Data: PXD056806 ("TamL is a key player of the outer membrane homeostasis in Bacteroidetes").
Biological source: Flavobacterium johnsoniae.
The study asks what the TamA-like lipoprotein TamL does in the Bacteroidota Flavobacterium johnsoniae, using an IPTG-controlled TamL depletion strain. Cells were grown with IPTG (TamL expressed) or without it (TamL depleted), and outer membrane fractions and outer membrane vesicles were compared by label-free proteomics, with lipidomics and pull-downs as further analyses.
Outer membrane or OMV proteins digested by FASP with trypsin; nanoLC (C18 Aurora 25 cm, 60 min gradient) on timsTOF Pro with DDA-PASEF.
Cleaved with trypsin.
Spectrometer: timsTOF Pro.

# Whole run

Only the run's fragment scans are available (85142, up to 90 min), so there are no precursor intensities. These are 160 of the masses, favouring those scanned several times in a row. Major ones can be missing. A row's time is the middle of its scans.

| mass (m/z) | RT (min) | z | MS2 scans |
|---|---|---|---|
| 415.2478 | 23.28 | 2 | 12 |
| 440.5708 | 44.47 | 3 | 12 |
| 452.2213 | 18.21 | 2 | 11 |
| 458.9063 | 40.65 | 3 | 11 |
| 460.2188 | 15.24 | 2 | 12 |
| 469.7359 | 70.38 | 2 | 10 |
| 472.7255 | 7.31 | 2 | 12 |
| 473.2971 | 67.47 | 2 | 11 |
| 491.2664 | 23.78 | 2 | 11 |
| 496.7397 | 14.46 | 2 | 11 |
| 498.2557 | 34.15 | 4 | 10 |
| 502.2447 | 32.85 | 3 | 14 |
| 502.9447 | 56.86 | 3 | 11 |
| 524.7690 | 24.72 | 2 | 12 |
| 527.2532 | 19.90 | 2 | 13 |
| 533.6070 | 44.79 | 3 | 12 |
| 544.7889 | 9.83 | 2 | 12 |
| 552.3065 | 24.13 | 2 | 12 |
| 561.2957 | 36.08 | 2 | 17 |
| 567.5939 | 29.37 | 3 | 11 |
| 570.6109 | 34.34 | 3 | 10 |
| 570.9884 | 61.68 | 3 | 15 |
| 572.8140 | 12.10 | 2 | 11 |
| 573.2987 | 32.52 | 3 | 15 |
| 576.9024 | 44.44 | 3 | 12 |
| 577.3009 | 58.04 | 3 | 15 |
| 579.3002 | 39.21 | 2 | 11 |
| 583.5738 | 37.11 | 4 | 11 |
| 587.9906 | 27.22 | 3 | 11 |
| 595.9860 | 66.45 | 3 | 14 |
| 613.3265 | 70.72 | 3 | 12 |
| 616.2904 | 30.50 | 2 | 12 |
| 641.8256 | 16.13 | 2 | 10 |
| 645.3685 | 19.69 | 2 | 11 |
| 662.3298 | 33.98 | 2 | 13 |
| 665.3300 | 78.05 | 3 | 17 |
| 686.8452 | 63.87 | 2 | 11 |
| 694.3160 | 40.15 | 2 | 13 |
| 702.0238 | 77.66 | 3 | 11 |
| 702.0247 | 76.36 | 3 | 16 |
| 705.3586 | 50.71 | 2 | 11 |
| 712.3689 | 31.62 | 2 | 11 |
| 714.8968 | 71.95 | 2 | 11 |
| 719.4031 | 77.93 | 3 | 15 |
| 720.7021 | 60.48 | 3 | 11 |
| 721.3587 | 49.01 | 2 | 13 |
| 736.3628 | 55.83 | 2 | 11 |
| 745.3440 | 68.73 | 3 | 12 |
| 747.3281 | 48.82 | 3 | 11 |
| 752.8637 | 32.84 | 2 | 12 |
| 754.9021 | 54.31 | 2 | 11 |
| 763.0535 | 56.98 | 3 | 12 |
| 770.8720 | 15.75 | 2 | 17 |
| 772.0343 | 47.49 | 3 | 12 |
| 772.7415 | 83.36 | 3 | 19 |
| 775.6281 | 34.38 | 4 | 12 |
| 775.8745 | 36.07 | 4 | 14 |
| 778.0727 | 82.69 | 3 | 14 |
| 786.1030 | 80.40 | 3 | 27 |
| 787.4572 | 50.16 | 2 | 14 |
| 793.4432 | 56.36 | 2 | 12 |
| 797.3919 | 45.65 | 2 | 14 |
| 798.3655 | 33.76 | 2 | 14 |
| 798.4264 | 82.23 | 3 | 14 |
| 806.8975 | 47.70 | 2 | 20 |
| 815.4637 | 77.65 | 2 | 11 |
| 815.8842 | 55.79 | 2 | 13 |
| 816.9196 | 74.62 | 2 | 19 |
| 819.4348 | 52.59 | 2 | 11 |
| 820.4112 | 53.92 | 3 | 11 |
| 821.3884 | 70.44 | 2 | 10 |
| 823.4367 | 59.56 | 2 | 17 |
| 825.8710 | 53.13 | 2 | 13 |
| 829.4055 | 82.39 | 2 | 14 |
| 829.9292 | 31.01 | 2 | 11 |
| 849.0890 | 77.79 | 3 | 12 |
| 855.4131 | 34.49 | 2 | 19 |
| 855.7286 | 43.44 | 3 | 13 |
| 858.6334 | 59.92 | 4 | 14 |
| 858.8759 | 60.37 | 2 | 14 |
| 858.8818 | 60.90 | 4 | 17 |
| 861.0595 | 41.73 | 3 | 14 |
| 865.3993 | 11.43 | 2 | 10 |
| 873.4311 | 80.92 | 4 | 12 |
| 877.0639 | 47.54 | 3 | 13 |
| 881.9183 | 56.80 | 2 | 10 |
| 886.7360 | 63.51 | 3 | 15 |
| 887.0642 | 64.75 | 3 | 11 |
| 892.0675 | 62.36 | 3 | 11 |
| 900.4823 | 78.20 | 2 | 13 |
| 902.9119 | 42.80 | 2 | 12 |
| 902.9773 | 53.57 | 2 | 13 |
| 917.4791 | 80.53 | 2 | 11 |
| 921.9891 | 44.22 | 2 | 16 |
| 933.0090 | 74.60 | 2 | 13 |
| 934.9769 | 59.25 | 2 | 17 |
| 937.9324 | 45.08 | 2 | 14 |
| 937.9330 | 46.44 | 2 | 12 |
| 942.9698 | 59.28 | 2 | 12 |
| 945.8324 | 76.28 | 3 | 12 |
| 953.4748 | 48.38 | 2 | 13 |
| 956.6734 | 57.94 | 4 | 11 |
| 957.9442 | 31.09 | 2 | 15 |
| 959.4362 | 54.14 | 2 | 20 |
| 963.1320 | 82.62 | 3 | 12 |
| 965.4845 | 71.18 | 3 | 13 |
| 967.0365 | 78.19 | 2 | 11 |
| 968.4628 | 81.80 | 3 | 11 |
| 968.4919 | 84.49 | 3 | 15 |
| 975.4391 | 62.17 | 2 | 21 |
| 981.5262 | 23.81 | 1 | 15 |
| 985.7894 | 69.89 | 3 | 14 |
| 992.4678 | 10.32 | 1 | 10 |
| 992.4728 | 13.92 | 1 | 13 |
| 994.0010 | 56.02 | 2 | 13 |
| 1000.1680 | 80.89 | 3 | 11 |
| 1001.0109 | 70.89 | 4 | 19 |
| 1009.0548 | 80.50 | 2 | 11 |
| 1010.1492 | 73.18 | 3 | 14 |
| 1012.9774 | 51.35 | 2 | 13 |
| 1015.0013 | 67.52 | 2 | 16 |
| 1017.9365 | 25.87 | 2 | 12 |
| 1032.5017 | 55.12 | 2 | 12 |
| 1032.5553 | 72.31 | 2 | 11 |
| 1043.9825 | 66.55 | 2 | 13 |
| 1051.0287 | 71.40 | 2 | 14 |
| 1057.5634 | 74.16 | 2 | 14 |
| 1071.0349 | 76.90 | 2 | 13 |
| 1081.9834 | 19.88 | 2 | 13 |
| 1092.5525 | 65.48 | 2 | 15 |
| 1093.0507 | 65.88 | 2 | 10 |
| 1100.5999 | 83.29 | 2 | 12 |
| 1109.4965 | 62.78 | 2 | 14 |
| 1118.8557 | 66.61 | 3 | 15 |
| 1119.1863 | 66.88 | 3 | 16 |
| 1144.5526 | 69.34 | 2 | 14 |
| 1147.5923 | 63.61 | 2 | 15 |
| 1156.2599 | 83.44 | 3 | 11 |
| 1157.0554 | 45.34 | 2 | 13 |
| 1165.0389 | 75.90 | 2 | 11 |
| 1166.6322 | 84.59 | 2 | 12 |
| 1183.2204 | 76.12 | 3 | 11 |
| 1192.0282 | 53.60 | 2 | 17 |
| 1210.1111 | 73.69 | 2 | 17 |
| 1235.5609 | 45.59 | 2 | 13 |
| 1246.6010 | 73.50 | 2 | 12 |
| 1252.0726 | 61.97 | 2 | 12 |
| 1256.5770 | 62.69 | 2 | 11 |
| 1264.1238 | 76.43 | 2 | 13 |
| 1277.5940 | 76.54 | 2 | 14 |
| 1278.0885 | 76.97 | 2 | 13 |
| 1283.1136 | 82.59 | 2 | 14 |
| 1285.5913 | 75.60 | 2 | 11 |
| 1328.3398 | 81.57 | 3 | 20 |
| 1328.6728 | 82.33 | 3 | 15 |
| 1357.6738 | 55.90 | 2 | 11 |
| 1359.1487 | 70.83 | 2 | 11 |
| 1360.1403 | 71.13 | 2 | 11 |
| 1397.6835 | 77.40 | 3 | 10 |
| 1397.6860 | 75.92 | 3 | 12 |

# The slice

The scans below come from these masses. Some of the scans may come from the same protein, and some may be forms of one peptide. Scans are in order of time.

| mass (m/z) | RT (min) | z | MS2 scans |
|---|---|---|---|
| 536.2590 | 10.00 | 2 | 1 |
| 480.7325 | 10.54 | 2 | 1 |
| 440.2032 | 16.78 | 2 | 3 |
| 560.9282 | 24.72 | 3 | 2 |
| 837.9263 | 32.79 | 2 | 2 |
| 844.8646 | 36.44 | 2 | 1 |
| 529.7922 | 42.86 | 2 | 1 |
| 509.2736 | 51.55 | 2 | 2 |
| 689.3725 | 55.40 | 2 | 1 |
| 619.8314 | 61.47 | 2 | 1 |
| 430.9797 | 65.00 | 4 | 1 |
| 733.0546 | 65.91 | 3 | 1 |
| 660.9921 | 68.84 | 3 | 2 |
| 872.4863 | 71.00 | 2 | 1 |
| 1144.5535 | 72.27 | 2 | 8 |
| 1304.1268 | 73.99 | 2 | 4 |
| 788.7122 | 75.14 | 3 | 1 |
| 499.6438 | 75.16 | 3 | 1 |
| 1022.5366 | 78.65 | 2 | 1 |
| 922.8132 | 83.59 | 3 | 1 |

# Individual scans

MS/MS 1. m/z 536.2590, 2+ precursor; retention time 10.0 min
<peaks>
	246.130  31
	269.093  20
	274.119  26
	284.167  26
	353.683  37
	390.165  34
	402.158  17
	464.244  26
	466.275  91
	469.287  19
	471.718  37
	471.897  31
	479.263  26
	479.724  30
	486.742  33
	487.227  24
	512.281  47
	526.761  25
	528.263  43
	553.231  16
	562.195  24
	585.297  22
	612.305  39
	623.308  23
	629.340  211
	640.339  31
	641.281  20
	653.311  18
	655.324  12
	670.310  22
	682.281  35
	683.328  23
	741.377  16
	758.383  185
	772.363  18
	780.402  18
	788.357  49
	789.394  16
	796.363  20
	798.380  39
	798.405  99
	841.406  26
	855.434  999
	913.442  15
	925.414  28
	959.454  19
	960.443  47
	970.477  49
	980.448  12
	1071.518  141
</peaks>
Candidates:
1) TDPEYYKR: very strong
From: MCP methyltransferase, CheR-type (SAMN05444388_104232, A0A1M5MN66)
Explained peaks: int. PEY = 390.165 | y3 = 466.275 | int. PEYY = 553.231 | y4 = 629.340 | y5 = 758.383 | y6 = 855.434

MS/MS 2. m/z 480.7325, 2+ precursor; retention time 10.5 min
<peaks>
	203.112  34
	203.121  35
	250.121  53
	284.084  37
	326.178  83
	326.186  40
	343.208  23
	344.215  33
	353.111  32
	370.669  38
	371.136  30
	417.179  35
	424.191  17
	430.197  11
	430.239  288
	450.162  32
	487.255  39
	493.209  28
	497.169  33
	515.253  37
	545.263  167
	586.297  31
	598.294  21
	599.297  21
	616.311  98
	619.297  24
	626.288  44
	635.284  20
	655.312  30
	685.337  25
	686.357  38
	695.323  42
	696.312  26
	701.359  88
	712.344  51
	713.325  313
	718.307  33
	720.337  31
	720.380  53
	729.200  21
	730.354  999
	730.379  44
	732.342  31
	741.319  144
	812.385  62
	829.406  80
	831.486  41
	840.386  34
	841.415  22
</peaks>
Candidates:
1) MVNADSPAR: very strong
From: DnaJ domain-containing protein (SAMN05444388_10799, A0A1M6YBL3)
Explained peaks: a2 = 203.121 | y3-NH3 = 326.186 | y3 = 343.208 | y4 = 430.239 | y5 = 545.263 | y6-H2O = 598.294 | y6 = 616.311 | y7-H2O = 712.344 | y7-NH3 = 713.325 | y7 = 730.354 | y8-NH3 = 812.385 | y8 = 829.406

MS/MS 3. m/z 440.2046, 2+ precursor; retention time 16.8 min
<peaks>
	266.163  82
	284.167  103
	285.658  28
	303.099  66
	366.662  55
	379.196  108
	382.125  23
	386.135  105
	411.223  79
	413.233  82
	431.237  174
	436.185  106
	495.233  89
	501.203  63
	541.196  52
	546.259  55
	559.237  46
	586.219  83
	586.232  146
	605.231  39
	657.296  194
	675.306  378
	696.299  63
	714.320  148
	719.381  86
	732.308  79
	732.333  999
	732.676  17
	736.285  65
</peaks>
Candidates:
1) FGEDFHK: very strong
From: PKD domain-containing protein (Fjoh_1272, A5FKG3)
Explained peaks: y2 = 284.167 | y6(2+) = 366.662 | y3 = 431.237 | y4 = 546.259 | y5-H2O = 657.296 | y5 = 675.306 | y6-H2O = 714.320 | y6 = 732.333

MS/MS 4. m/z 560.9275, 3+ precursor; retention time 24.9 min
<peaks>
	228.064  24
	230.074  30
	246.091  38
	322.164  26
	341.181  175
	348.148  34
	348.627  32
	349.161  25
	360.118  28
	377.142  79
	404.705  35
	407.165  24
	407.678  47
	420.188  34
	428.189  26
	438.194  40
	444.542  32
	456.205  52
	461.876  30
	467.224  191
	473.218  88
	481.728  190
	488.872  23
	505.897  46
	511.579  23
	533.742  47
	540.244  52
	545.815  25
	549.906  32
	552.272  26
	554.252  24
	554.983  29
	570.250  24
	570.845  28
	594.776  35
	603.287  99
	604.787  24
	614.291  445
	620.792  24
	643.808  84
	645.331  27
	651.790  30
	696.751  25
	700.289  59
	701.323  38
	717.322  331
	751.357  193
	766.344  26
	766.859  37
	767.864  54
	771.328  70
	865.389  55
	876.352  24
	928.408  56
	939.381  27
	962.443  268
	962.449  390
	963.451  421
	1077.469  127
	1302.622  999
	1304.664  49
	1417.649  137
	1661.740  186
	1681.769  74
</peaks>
Candidates: not identified
Some peaks fit a peptide that may have been co-isolated: FNDPKDPNHFYER (3+), giving y3 = 467.224 | y4 = 614.291 | b6 = 717.322 | y5 = 751.357 | y7 = 962.449 | y8 = 1077.469 | y10 = 1302.622 | y11 = 1417.649

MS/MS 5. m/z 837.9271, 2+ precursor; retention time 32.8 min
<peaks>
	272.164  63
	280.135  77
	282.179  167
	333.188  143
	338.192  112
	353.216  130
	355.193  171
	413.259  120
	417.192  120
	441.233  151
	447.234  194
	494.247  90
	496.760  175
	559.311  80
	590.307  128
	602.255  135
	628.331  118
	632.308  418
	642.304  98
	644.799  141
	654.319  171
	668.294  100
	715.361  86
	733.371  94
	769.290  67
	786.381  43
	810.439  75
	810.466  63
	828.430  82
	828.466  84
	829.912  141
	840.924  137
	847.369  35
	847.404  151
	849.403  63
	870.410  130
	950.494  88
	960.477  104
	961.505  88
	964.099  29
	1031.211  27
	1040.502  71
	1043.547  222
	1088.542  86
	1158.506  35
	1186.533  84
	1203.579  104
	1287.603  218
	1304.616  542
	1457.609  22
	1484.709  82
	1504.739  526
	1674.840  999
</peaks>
Candidates:
1) AVTVTDQLNTNANGTR: very strong
From: PKD domain-containing protein (Fjoh_1272, A5FKG3)
Explained peaks: b3 = 272.164 | y3 = 333.188 | b4-H2O = 353.216 | y4 = 447.234 | y6 = 632.308 | b7 = 715.361 | y7 = 733.371 | b8-H2O = 810.439 | b8 = 828.430 | y8 = 847.404 | y9 = 960.477 | b10 = 1043.547 | y10 = 1088.542 | y11-NH3 = 1186.533 | y11 = 1203.579 | y12-NH3 = 1287.603 | y12 = 1304.616 | y14 = 1504.739 | parent = 1674.840

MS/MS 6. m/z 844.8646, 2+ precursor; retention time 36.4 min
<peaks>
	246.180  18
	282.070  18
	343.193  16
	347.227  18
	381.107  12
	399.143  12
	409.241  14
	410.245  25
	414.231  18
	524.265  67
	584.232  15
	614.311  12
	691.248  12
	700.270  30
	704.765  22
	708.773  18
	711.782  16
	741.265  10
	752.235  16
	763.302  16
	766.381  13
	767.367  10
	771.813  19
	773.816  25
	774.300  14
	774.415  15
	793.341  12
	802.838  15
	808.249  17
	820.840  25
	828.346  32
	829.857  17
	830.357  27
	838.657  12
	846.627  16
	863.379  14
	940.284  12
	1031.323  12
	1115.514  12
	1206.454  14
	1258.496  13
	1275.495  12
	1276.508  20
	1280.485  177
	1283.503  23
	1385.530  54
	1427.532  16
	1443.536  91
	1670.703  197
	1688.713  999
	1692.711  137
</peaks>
Candidates: none found

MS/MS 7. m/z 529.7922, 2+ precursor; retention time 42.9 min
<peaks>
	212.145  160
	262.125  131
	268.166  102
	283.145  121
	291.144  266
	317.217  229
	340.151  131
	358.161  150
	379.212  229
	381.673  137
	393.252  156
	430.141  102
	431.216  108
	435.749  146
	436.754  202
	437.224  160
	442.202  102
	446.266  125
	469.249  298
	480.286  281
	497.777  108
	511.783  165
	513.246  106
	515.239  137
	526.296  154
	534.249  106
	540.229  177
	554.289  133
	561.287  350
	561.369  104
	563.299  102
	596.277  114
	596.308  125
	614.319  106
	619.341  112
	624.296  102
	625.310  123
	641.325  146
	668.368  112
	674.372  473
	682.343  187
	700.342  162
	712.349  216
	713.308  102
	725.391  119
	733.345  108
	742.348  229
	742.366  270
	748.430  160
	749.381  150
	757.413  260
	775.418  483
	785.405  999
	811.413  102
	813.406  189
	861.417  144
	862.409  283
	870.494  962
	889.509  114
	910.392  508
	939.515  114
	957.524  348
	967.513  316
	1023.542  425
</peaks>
Candidates:
1) TSLT[Dehydrated]LDEAVK: moderate
2) TS[Dehydrated]LTLDEAVK: very weak
These differ only in where the modification sits.
From: Outer membrane protein TolC (SAMN05444388_102476, A0A1M5JCZ8), if the peptide is right
Explained peaks, assuming the first: y3 = 317.217 | int. LDE-H2O = 340.151 | int. LDE = 358.161 | y7(2+) = 379.212 | y8(2+) = 435.749 | y4 = 446.266 | b5-H2O = 480.286 | y5 = 561.287 | y6 = 674.372 | b7 = 742.366 | y7 = 757.413 | a8 = 785.405 | b8 = 813.406 | y8 = 870.494 | y9-H2O = 939.515 | y9 = 957.524

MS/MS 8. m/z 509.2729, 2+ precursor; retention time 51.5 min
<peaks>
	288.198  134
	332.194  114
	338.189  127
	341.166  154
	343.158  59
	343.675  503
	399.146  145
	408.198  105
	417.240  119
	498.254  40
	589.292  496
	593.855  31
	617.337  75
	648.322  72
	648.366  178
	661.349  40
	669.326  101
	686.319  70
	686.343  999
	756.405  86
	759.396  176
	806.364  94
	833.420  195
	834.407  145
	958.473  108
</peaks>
Candidates:
1) AIFPGEDIR: very strong
From: Adenosine 5'-phosphosulfate reductase (cysH, A0A1J7BW77)
Explained peaks: y2 = 288.198 | b3 = 332.194 | y6(2+) = 343.675 | int. PGED = 399.146 | y7-H2O(2+) = 408.198 | y5 = 589.292 | y6-NH3 = 669.326 | y6 = 686.343 | y7 = 833.420

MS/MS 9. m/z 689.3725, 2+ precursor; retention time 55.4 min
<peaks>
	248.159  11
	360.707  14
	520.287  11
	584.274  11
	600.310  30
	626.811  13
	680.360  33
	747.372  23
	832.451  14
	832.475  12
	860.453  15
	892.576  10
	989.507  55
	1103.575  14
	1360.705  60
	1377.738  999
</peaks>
Candidates:
1) QRVTDFIELEK: strong
From: Outer membrane protein TolC (SAMN05444388_102476, A0A1M5JCZ8)
Explained peaks: b5 = 600.310 | parent-H2O(2+) = 680.360 | b6 = 747.372 | b7 = 860.453 | b8 = 989.507 | parent = 1377.738

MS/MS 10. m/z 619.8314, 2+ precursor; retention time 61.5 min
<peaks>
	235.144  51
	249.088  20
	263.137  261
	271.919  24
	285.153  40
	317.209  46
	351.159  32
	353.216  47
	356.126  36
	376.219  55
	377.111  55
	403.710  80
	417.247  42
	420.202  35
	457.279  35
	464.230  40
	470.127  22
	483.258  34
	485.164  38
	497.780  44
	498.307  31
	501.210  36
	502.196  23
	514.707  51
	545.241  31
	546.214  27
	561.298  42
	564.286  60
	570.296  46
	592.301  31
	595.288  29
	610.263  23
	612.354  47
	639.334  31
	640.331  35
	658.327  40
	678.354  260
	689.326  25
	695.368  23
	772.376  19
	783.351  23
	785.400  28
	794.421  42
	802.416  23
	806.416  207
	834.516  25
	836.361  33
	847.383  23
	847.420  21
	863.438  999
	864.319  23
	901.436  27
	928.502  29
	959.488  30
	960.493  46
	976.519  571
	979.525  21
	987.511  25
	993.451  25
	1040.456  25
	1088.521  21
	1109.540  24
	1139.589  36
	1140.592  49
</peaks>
Candidates:
1) VYLGQNFELR: very strong
From: Lipopolysaccharide export system ATP-binding protein (SAMN05444388_103272, A0A1M7DH59)
Explained peaks: a2 = 235.144 | b2 = 263.137 | b3 = 376.219 | y6(2+) = 403.710 | y3 = 417.247 | b5 = 561.298 | y9(2+) = 570.296 | b6-NH3 = 658.327 | y5 = 678.354 | y6 = 806.416 | y7 = 863.438 | y8-NH3 = 959.488 | y8 = 976.519 | y9 = 1139.589 | y9 13C = 1140.592

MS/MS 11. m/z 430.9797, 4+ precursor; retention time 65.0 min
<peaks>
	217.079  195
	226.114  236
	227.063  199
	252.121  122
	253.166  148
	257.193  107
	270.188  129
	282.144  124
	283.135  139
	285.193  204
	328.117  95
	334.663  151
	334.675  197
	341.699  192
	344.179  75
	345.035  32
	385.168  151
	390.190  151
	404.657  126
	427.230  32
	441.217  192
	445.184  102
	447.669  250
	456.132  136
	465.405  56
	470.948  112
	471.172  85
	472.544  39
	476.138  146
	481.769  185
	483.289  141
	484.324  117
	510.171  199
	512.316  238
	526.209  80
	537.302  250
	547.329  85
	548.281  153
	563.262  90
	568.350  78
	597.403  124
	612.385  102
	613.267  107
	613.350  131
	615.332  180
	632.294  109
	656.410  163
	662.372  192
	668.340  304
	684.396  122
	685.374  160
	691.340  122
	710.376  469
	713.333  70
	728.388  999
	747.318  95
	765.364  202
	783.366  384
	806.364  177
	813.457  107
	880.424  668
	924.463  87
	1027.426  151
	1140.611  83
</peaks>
Candidates:
1) IRLETDIPDMFDKK: very strong
From: PKD domain-containing protein (Fjoh_1272, A5FKG3)
Explained peaks: b2-NH3 = 253.166 | b2 = 270.188 | y5(2+) = 334.675 | int. LET = 344.179 | a4 = 484.324 | b4 = 512.316 | y4 = 537.302 | y5 = 668.340 | b6-H2O = 710.376 | b6 = 728.388 | y6-H2O = 765.364 | y6 = 783.366 | y7 = 880.424

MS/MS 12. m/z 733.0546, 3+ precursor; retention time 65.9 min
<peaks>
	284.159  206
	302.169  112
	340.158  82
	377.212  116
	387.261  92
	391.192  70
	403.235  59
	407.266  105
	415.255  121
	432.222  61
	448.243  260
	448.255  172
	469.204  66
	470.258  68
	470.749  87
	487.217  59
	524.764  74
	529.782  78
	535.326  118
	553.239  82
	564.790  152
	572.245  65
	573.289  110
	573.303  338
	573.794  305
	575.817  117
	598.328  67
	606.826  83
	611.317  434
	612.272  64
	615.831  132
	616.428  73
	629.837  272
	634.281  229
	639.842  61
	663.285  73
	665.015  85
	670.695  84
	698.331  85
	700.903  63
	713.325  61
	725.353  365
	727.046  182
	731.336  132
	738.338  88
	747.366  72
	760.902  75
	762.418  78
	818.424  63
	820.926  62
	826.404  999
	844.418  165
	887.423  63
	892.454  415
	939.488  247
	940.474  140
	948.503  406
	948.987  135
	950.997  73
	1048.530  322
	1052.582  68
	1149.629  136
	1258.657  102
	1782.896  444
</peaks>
Candidates:
1) TSIIFDKNEPIITNYATTR: very strong
From: PKD domain-containing protein (Fjoh_1272, A5FKG3)
Explained peaks: b3-H2O = 284.159 | b3 = 302.169 | y3 = 377.212 | a4 = 387.261 | b4 = 415.255 | y4 = 448.255 | int. DKNE = 487.217 | b9(2+) = 524.764 | b10-NH3(2+) = 564.790 | b10(2+) = 573.289 | y5 = 611.317 | b11(2+) = 629.837 | y11(2+) = 639.842 | y6 = 725.353 | parent-H2O(3+) = 727.046 | y13(2+) = 760.902 | y14(2+) = 818.424 | y7 = 826.404 | y8 = 939.488 | y16(2+) = 948.503 | b9 = 1048.530 | y9 = 1052.582 | y10 = 1149.629 | b11 = 1258.657 | y15 = 1782.896

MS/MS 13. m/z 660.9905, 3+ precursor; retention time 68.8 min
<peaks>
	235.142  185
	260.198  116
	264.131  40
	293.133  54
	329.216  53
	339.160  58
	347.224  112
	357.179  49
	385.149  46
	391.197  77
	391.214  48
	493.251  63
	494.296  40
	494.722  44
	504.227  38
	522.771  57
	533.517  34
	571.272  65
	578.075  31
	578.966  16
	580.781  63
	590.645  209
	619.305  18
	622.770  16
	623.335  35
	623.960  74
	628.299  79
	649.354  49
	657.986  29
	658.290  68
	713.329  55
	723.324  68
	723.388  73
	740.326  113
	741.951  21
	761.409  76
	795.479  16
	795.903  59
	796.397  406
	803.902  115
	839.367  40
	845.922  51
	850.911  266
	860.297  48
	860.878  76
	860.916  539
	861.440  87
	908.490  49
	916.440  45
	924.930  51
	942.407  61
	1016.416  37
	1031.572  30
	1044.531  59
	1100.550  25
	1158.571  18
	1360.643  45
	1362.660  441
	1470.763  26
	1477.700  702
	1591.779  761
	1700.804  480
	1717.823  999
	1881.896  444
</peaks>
Candidates:
1) VYQLDGFNHFHEFLSK: very strong
From: MCP methyltransferase, CheR-type (SAMN05444388_104232, A0A1M5MN66)
Explained peaks: a2 = 235.142 | y3-H2O = 329.216 | y3 = 347.224 | int. QLD = 357.179 | b3 = 391.197 | y4 = 494.296 | y8(2+) = 522.771 | y9-NH3(2+) = 571.272 | b5 = 619.305 | y5 = 623.335 | y13(2+) = 795.903 | y14-H2O(2+) = 850.911 | y8 = 1044.531 | y9 = 1158.571 | y11 = 1362.660 | y12 = 1477.700 | y14-H2O = 1700.804 | y15 = 1881.896

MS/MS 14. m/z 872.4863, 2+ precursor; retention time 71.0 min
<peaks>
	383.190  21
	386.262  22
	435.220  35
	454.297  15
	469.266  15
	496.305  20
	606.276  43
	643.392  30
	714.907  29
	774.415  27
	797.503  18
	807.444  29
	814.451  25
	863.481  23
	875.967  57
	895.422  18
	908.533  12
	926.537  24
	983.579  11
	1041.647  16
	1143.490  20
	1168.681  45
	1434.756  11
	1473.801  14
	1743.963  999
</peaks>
Candidates:
1) VTDFIELEKNGIIPR: strong
From: Outer membrane protein TolC (SAMN05444388_102476, A0A1M5JCZ8)
Explained peaks: y12(2+) = 714.907 | y7 = 797.503 | y14-NH3(2+) = 814.451 | parent-H2O(2+) = 863.481 | y8-H2O = 908.533 | y8 = 926.537 | y10 = 1168.681 | parent = 1743.963

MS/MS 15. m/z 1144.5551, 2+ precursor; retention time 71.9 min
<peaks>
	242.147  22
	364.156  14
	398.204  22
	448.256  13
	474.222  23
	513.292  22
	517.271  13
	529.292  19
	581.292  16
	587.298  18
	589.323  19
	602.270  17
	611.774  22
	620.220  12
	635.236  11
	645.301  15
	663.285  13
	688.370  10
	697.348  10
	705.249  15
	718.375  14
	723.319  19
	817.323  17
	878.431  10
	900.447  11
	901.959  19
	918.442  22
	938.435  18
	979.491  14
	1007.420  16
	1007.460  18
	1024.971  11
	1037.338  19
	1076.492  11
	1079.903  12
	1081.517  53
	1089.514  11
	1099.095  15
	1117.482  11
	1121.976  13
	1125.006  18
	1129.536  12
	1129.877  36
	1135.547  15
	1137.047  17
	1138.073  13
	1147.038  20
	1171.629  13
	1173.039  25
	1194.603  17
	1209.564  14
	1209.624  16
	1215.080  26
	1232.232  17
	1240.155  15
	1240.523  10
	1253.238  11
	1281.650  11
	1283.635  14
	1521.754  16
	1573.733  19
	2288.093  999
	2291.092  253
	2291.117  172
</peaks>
Candidates:
1) IQSSIDAYESLYEAESVNAAK: strong
From: Outer membrane protein TolC (SAMN05444388_102476, A0A1M5JCZ8)
Explained peaks: b2 = 242.147 | b4-H2O = 398.204 | b5 = 529.292 | y6 = 589.323 | b7-H2O = 697.348 | y7 = 718.375 | b8 = 878.431 | y9-H2O = 900.447 | y9 = 918.442 | b9 = 1007.460 | b10-H2O = 1076.492 | y10 = 1081.517 | parent-H2O(2+) = 1135.547 | y11 = 1194.603 | y12 = 1281.650 | y14 = 1573.733 | parent = 2288.093

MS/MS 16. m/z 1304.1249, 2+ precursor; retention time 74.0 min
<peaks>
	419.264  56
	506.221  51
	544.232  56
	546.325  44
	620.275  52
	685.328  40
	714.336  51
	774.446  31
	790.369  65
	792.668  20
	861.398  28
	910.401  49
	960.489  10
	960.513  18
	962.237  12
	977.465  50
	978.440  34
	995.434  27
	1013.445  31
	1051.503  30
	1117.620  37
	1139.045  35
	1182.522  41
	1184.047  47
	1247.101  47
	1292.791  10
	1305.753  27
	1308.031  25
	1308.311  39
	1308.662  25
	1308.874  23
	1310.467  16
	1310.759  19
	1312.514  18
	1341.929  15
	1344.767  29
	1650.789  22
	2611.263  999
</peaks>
Candidates:
1) DKFDNGLADTNDLVEADVEQLSAK: strong
From: Outer membrane protein TolC (SAMN05444388_102476, A0A1M5JCZ8)
Explained peaks: b4 = 506.221 | y5 = 546.325 | b5 = 620.275 | y7 = 774.446 | b7 = 790.369 | b8 = 861.398 | y9 = 960.489 | y20(2+) = 1051.503

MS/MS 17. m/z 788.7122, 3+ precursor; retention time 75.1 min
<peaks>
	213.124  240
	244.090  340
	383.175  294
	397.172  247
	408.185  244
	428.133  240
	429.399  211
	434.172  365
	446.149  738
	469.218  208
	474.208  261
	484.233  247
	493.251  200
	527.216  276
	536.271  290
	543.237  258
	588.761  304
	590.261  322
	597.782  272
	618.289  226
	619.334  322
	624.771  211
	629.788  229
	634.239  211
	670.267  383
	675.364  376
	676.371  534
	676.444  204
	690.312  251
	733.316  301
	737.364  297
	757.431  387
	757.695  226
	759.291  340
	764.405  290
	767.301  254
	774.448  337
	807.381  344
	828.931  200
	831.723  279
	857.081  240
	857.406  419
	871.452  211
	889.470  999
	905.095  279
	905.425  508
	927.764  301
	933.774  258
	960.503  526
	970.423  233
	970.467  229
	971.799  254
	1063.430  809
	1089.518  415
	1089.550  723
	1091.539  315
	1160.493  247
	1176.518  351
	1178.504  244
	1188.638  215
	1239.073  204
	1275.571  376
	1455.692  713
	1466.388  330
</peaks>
Compared with scan 16, this peptide measures about 243.12 Da lighter. The peaks in common include scan 16's y7 and y9. Moved by the same mass: that scan's b8 to 618.289 (b6 here).
Candidates:
1) FDNGLADTNDLVEADVEQLSAK: strong
From: Outer membrane protein TolC (SAMN05444388_102476, A0A1M5JCZ8)
Explained peaks: b4 = 434.172 | y10-H2O(2+) = 536.271 | b6 = 618.289 | y6 = 675.364 | b7 = 733.316 | y7 = 774.448 | y8-H2O = 871.452 | y8 = 889.470 | y9 = 960.503 | b10 = 1063.430 | y10 = 1089.550 | b11 = 1176.518 | b12 = 1275.571

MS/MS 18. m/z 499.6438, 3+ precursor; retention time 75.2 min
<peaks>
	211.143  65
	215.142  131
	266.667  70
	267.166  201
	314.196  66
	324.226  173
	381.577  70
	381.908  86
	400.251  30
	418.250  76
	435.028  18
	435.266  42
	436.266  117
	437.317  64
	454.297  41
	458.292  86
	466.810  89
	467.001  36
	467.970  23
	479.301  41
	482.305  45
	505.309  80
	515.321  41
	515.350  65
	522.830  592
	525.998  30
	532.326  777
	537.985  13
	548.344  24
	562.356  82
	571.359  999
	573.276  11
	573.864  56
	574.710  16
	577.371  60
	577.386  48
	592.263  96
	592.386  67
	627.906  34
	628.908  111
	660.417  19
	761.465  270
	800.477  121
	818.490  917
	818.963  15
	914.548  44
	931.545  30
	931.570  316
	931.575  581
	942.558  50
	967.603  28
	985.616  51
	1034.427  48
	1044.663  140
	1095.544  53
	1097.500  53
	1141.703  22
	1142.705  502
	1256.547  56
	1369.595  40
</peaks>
Candidates:
1) EILPLLGTKPFIR: very strong
From: MCP methyltransferase, CheR-type (SAMN05444388_104232, A0A1M5MN66)
Explained peaks: int. LP = 211.143 | a2 = 215.142 | y4(2+) = 266.667 | int. ILP = 324.226 | y3-NH3 = 418.250 | y3 = 435.266 | y9(2+) = 522.830 | y4 = 532.326 | b5-H2O = 548.344 | y10-H2O(2+) = 562.356 | y10(2+) = 571.359 | y11(2+) = 627.906 | y5 = 660.417 | y6 = 761.465 | y7-H2O = 800.477 | y7 = 818.490 | y8-NH3 = 914.548 | y8 = 931.575 | y9 = 1044.663 | y10 = 1141.703

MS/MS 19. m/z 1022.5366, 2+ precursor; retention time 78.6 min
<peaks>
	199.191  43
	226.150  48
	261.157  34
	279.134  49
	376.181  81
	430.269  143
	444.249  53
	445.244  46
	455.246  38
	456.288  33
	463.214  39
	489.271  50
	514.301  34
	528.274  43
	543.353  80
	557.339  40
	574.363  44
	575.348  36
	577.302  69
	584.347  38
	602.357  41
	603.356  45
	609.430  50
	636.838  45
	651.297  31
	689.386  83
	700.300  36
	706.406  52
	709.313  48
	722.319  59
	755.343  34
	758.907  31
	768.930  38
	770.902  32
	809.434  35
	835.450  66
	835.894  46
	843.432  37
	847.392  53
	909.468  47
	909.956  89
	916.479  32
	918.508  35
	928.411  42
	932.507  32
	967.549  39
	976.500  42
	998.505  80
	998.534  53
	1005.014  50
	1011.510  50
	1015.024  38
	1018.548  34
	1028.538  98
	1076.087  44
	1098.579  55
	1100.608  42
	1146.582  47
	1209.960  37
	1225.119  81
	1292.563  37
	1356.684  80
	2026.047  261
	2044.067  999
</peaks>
Candidates:
1) LIIDFSNGSVYEYISVPK: strong
From: DnaJ domain-containing protein (SAMN05444388_10799, A0A1M6YBL3)
Explained peaks: y4 = 430.269 | y5 = 543.353 | a5 = 574.363 | b5-H2O = 584.347 | b5 = 602.357 | b6 = 689.386 | y6 = 706.406 | y7 = 835.450 | b8-NH3 = 843.432 | y16(2+) = 909.468 | y8 = 998.505 | b10-H2O = 1028.538 | parent = 2044.067

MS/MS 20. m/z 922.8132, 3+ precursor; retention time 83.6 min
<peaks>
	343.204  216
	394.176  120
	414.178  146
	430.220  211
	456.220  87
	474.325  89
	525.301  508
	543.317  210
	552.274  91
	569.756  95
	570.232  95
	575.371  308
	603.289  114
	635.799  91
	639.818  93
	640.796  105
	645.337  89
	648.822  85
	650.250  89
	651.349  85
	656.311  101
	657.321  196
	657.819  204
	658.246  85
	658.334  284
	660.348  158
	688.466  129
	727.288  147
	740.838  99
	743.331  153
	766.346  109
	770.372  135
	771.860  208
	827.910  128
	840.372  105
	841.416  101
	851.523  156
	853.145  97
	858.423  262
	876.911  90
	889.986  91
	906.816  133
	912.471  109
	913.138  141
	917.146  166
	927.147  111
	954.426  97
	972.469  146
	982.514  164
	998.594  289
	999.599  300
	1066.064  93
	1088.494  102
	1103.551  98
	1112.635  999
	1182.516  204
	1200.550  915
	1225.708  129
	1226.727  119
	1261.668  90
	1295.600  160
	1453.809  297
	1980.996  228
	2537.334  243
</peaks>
Candidates:
1) TQLSIDEANNNINNINFYLTTLLK: very strong
From: Outer membrane protein TolC (SAMN05444388_102476, A0A1M5JCZ8)
Explained peaks: b3 = 343.204 | int. NNNI = 456.220 | y4 = 474.325 | b5-H2O = 525.301 | b5 = 543.317 | y5 = 575.371 | b6 = 658.334 | y6 = 688.466 | b7-NH3 = 770.372 | y7 = 851.523 | b8 = 858.423 | parent-NH3(3+) = 917.146 | b9 = 972.469 | y8 = 998.594 | y8 13C = 999.599 | y19-H2O(2+) = 1103.551 | y9 = 1112.635 | b11-H2O = 1182.516 | b11 = 1200.550 | y10 = 1225.708 | b12-H2O = 1295.600 | y12 = 1453.809 | y22 = 2537.334

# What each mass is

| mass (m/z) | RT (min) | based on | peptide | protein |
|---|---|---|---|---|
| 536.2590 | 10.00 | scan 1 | TDPEYYKR | MCP methyltransferase, CheR-type (A0A1M5MN66) |
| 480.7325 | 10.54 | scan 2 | MVNADSPAR | DnaJ domain-containing protein (A0A1M6YBL3) |
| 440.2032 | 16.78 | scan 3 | FGEDFHK | PKD domain-containing protein (A5FKG3) |
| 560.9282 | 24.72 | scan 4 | unknown | - |
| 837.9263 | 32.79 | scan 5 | AVTVTDQLNTNANGTR | PKD domain-containing protein (A5FKG3) |
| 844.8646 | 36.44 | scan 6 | unknown | - |
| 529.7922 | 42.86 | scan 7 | TSLT[Dehydrated]LDEAVK (uncertain) | Outer membrane protein TolC (A0A1M5JCZ8), if the peptide is right |
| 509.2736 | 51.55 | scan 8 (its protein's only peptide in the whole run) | AIFPGEDIR | cysH (rests on one peptide) |
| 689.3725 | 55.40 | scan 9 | QRVTDFIELEK | Outer membrane protein TolC (A0A1M5JCZ8) |
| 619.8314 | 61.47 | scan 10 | VYLGQNFELR | Lipopolysaccharide export system ATP-binding protein (A0A1M7DH59) |
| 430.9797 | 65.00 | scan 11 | IRLETDIPDMFDKK | PKD domain-containing protein (A5FKG3) |
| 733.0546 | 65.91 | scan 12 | TSIIFDKNEPIITNYATTR | PKD domain-containing protein (A5FKG3) |
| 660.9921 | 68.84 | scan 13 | VYQLDGFNHFHEFLSK | MCP methyltransferase, CheR-type (A0A1M5MN66) |
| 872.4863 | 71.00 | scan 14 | VTDFIELEKNGIIPR | Outer membrane protein TolC (A0A1M5JCZ8) |
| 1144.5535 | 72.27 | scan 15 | IQSSIDAYESLYEAESVNAAK | Outer membrane protein TolC (A0A1M5JCZ8) |
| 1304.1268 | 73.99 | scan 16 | DKFDNGLADTNDLVEADVEQLSAK | Outer membrane protein TolC (A0A1M5JCZ8) |
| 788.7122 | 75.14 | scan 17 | FDNGLADTNDLVEADVEQLSAK | Outer membrane protein TolC (A0A1M5JCZ8) |
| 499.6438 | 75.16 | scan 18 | EILPLLGTKPFIR | MCP methyltransferase, CheR-type (A0A1M5MN66) |
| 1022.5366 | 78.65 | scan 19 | LIIDFSNGSVYEYISVPK | DnaJ domain-containing protein (A0A1M6YBL3) |
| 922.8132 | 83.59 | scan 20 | TQLSIDEANNNINNINFYLTTLLK | Outer membrane protein TolC (A0A1M5JCZ8) |

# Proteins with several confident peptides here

- Scans 1, 13 and 18: 3 peptides of MCP methyltransferase, CheR-type (SAMN05444388_104232, A0A1M5MN66). These scans cover residues 37-52, 55-62 and 87-99 of its 269 residues.
- Scans 2 and 19: 2 peptides of DnaJ domain-containing protein (SAMN05444388_10799, A0A1M6YBL3). These scans cover residues 96-113 and 119-127 of its 146 residues.
- Scans 3, 5, 11 and 12: 4 peptides of PKD domain-containing protein (Fjoh_1272, A5FKG3). These scans cover residues 347-360, 427-433, 440-458 and 513-528 of its 650 residues.
- Scans 9, 14, 15, 16, 17 and 20: 6 peptides of Outer membrane protein TolC (SAMN05444388_102476, A0A1M5JCZ8). These scans cover residues 116-136, 171-187, 200-223 and 383-406 of its 439 residues. Scan 7 may belong here too.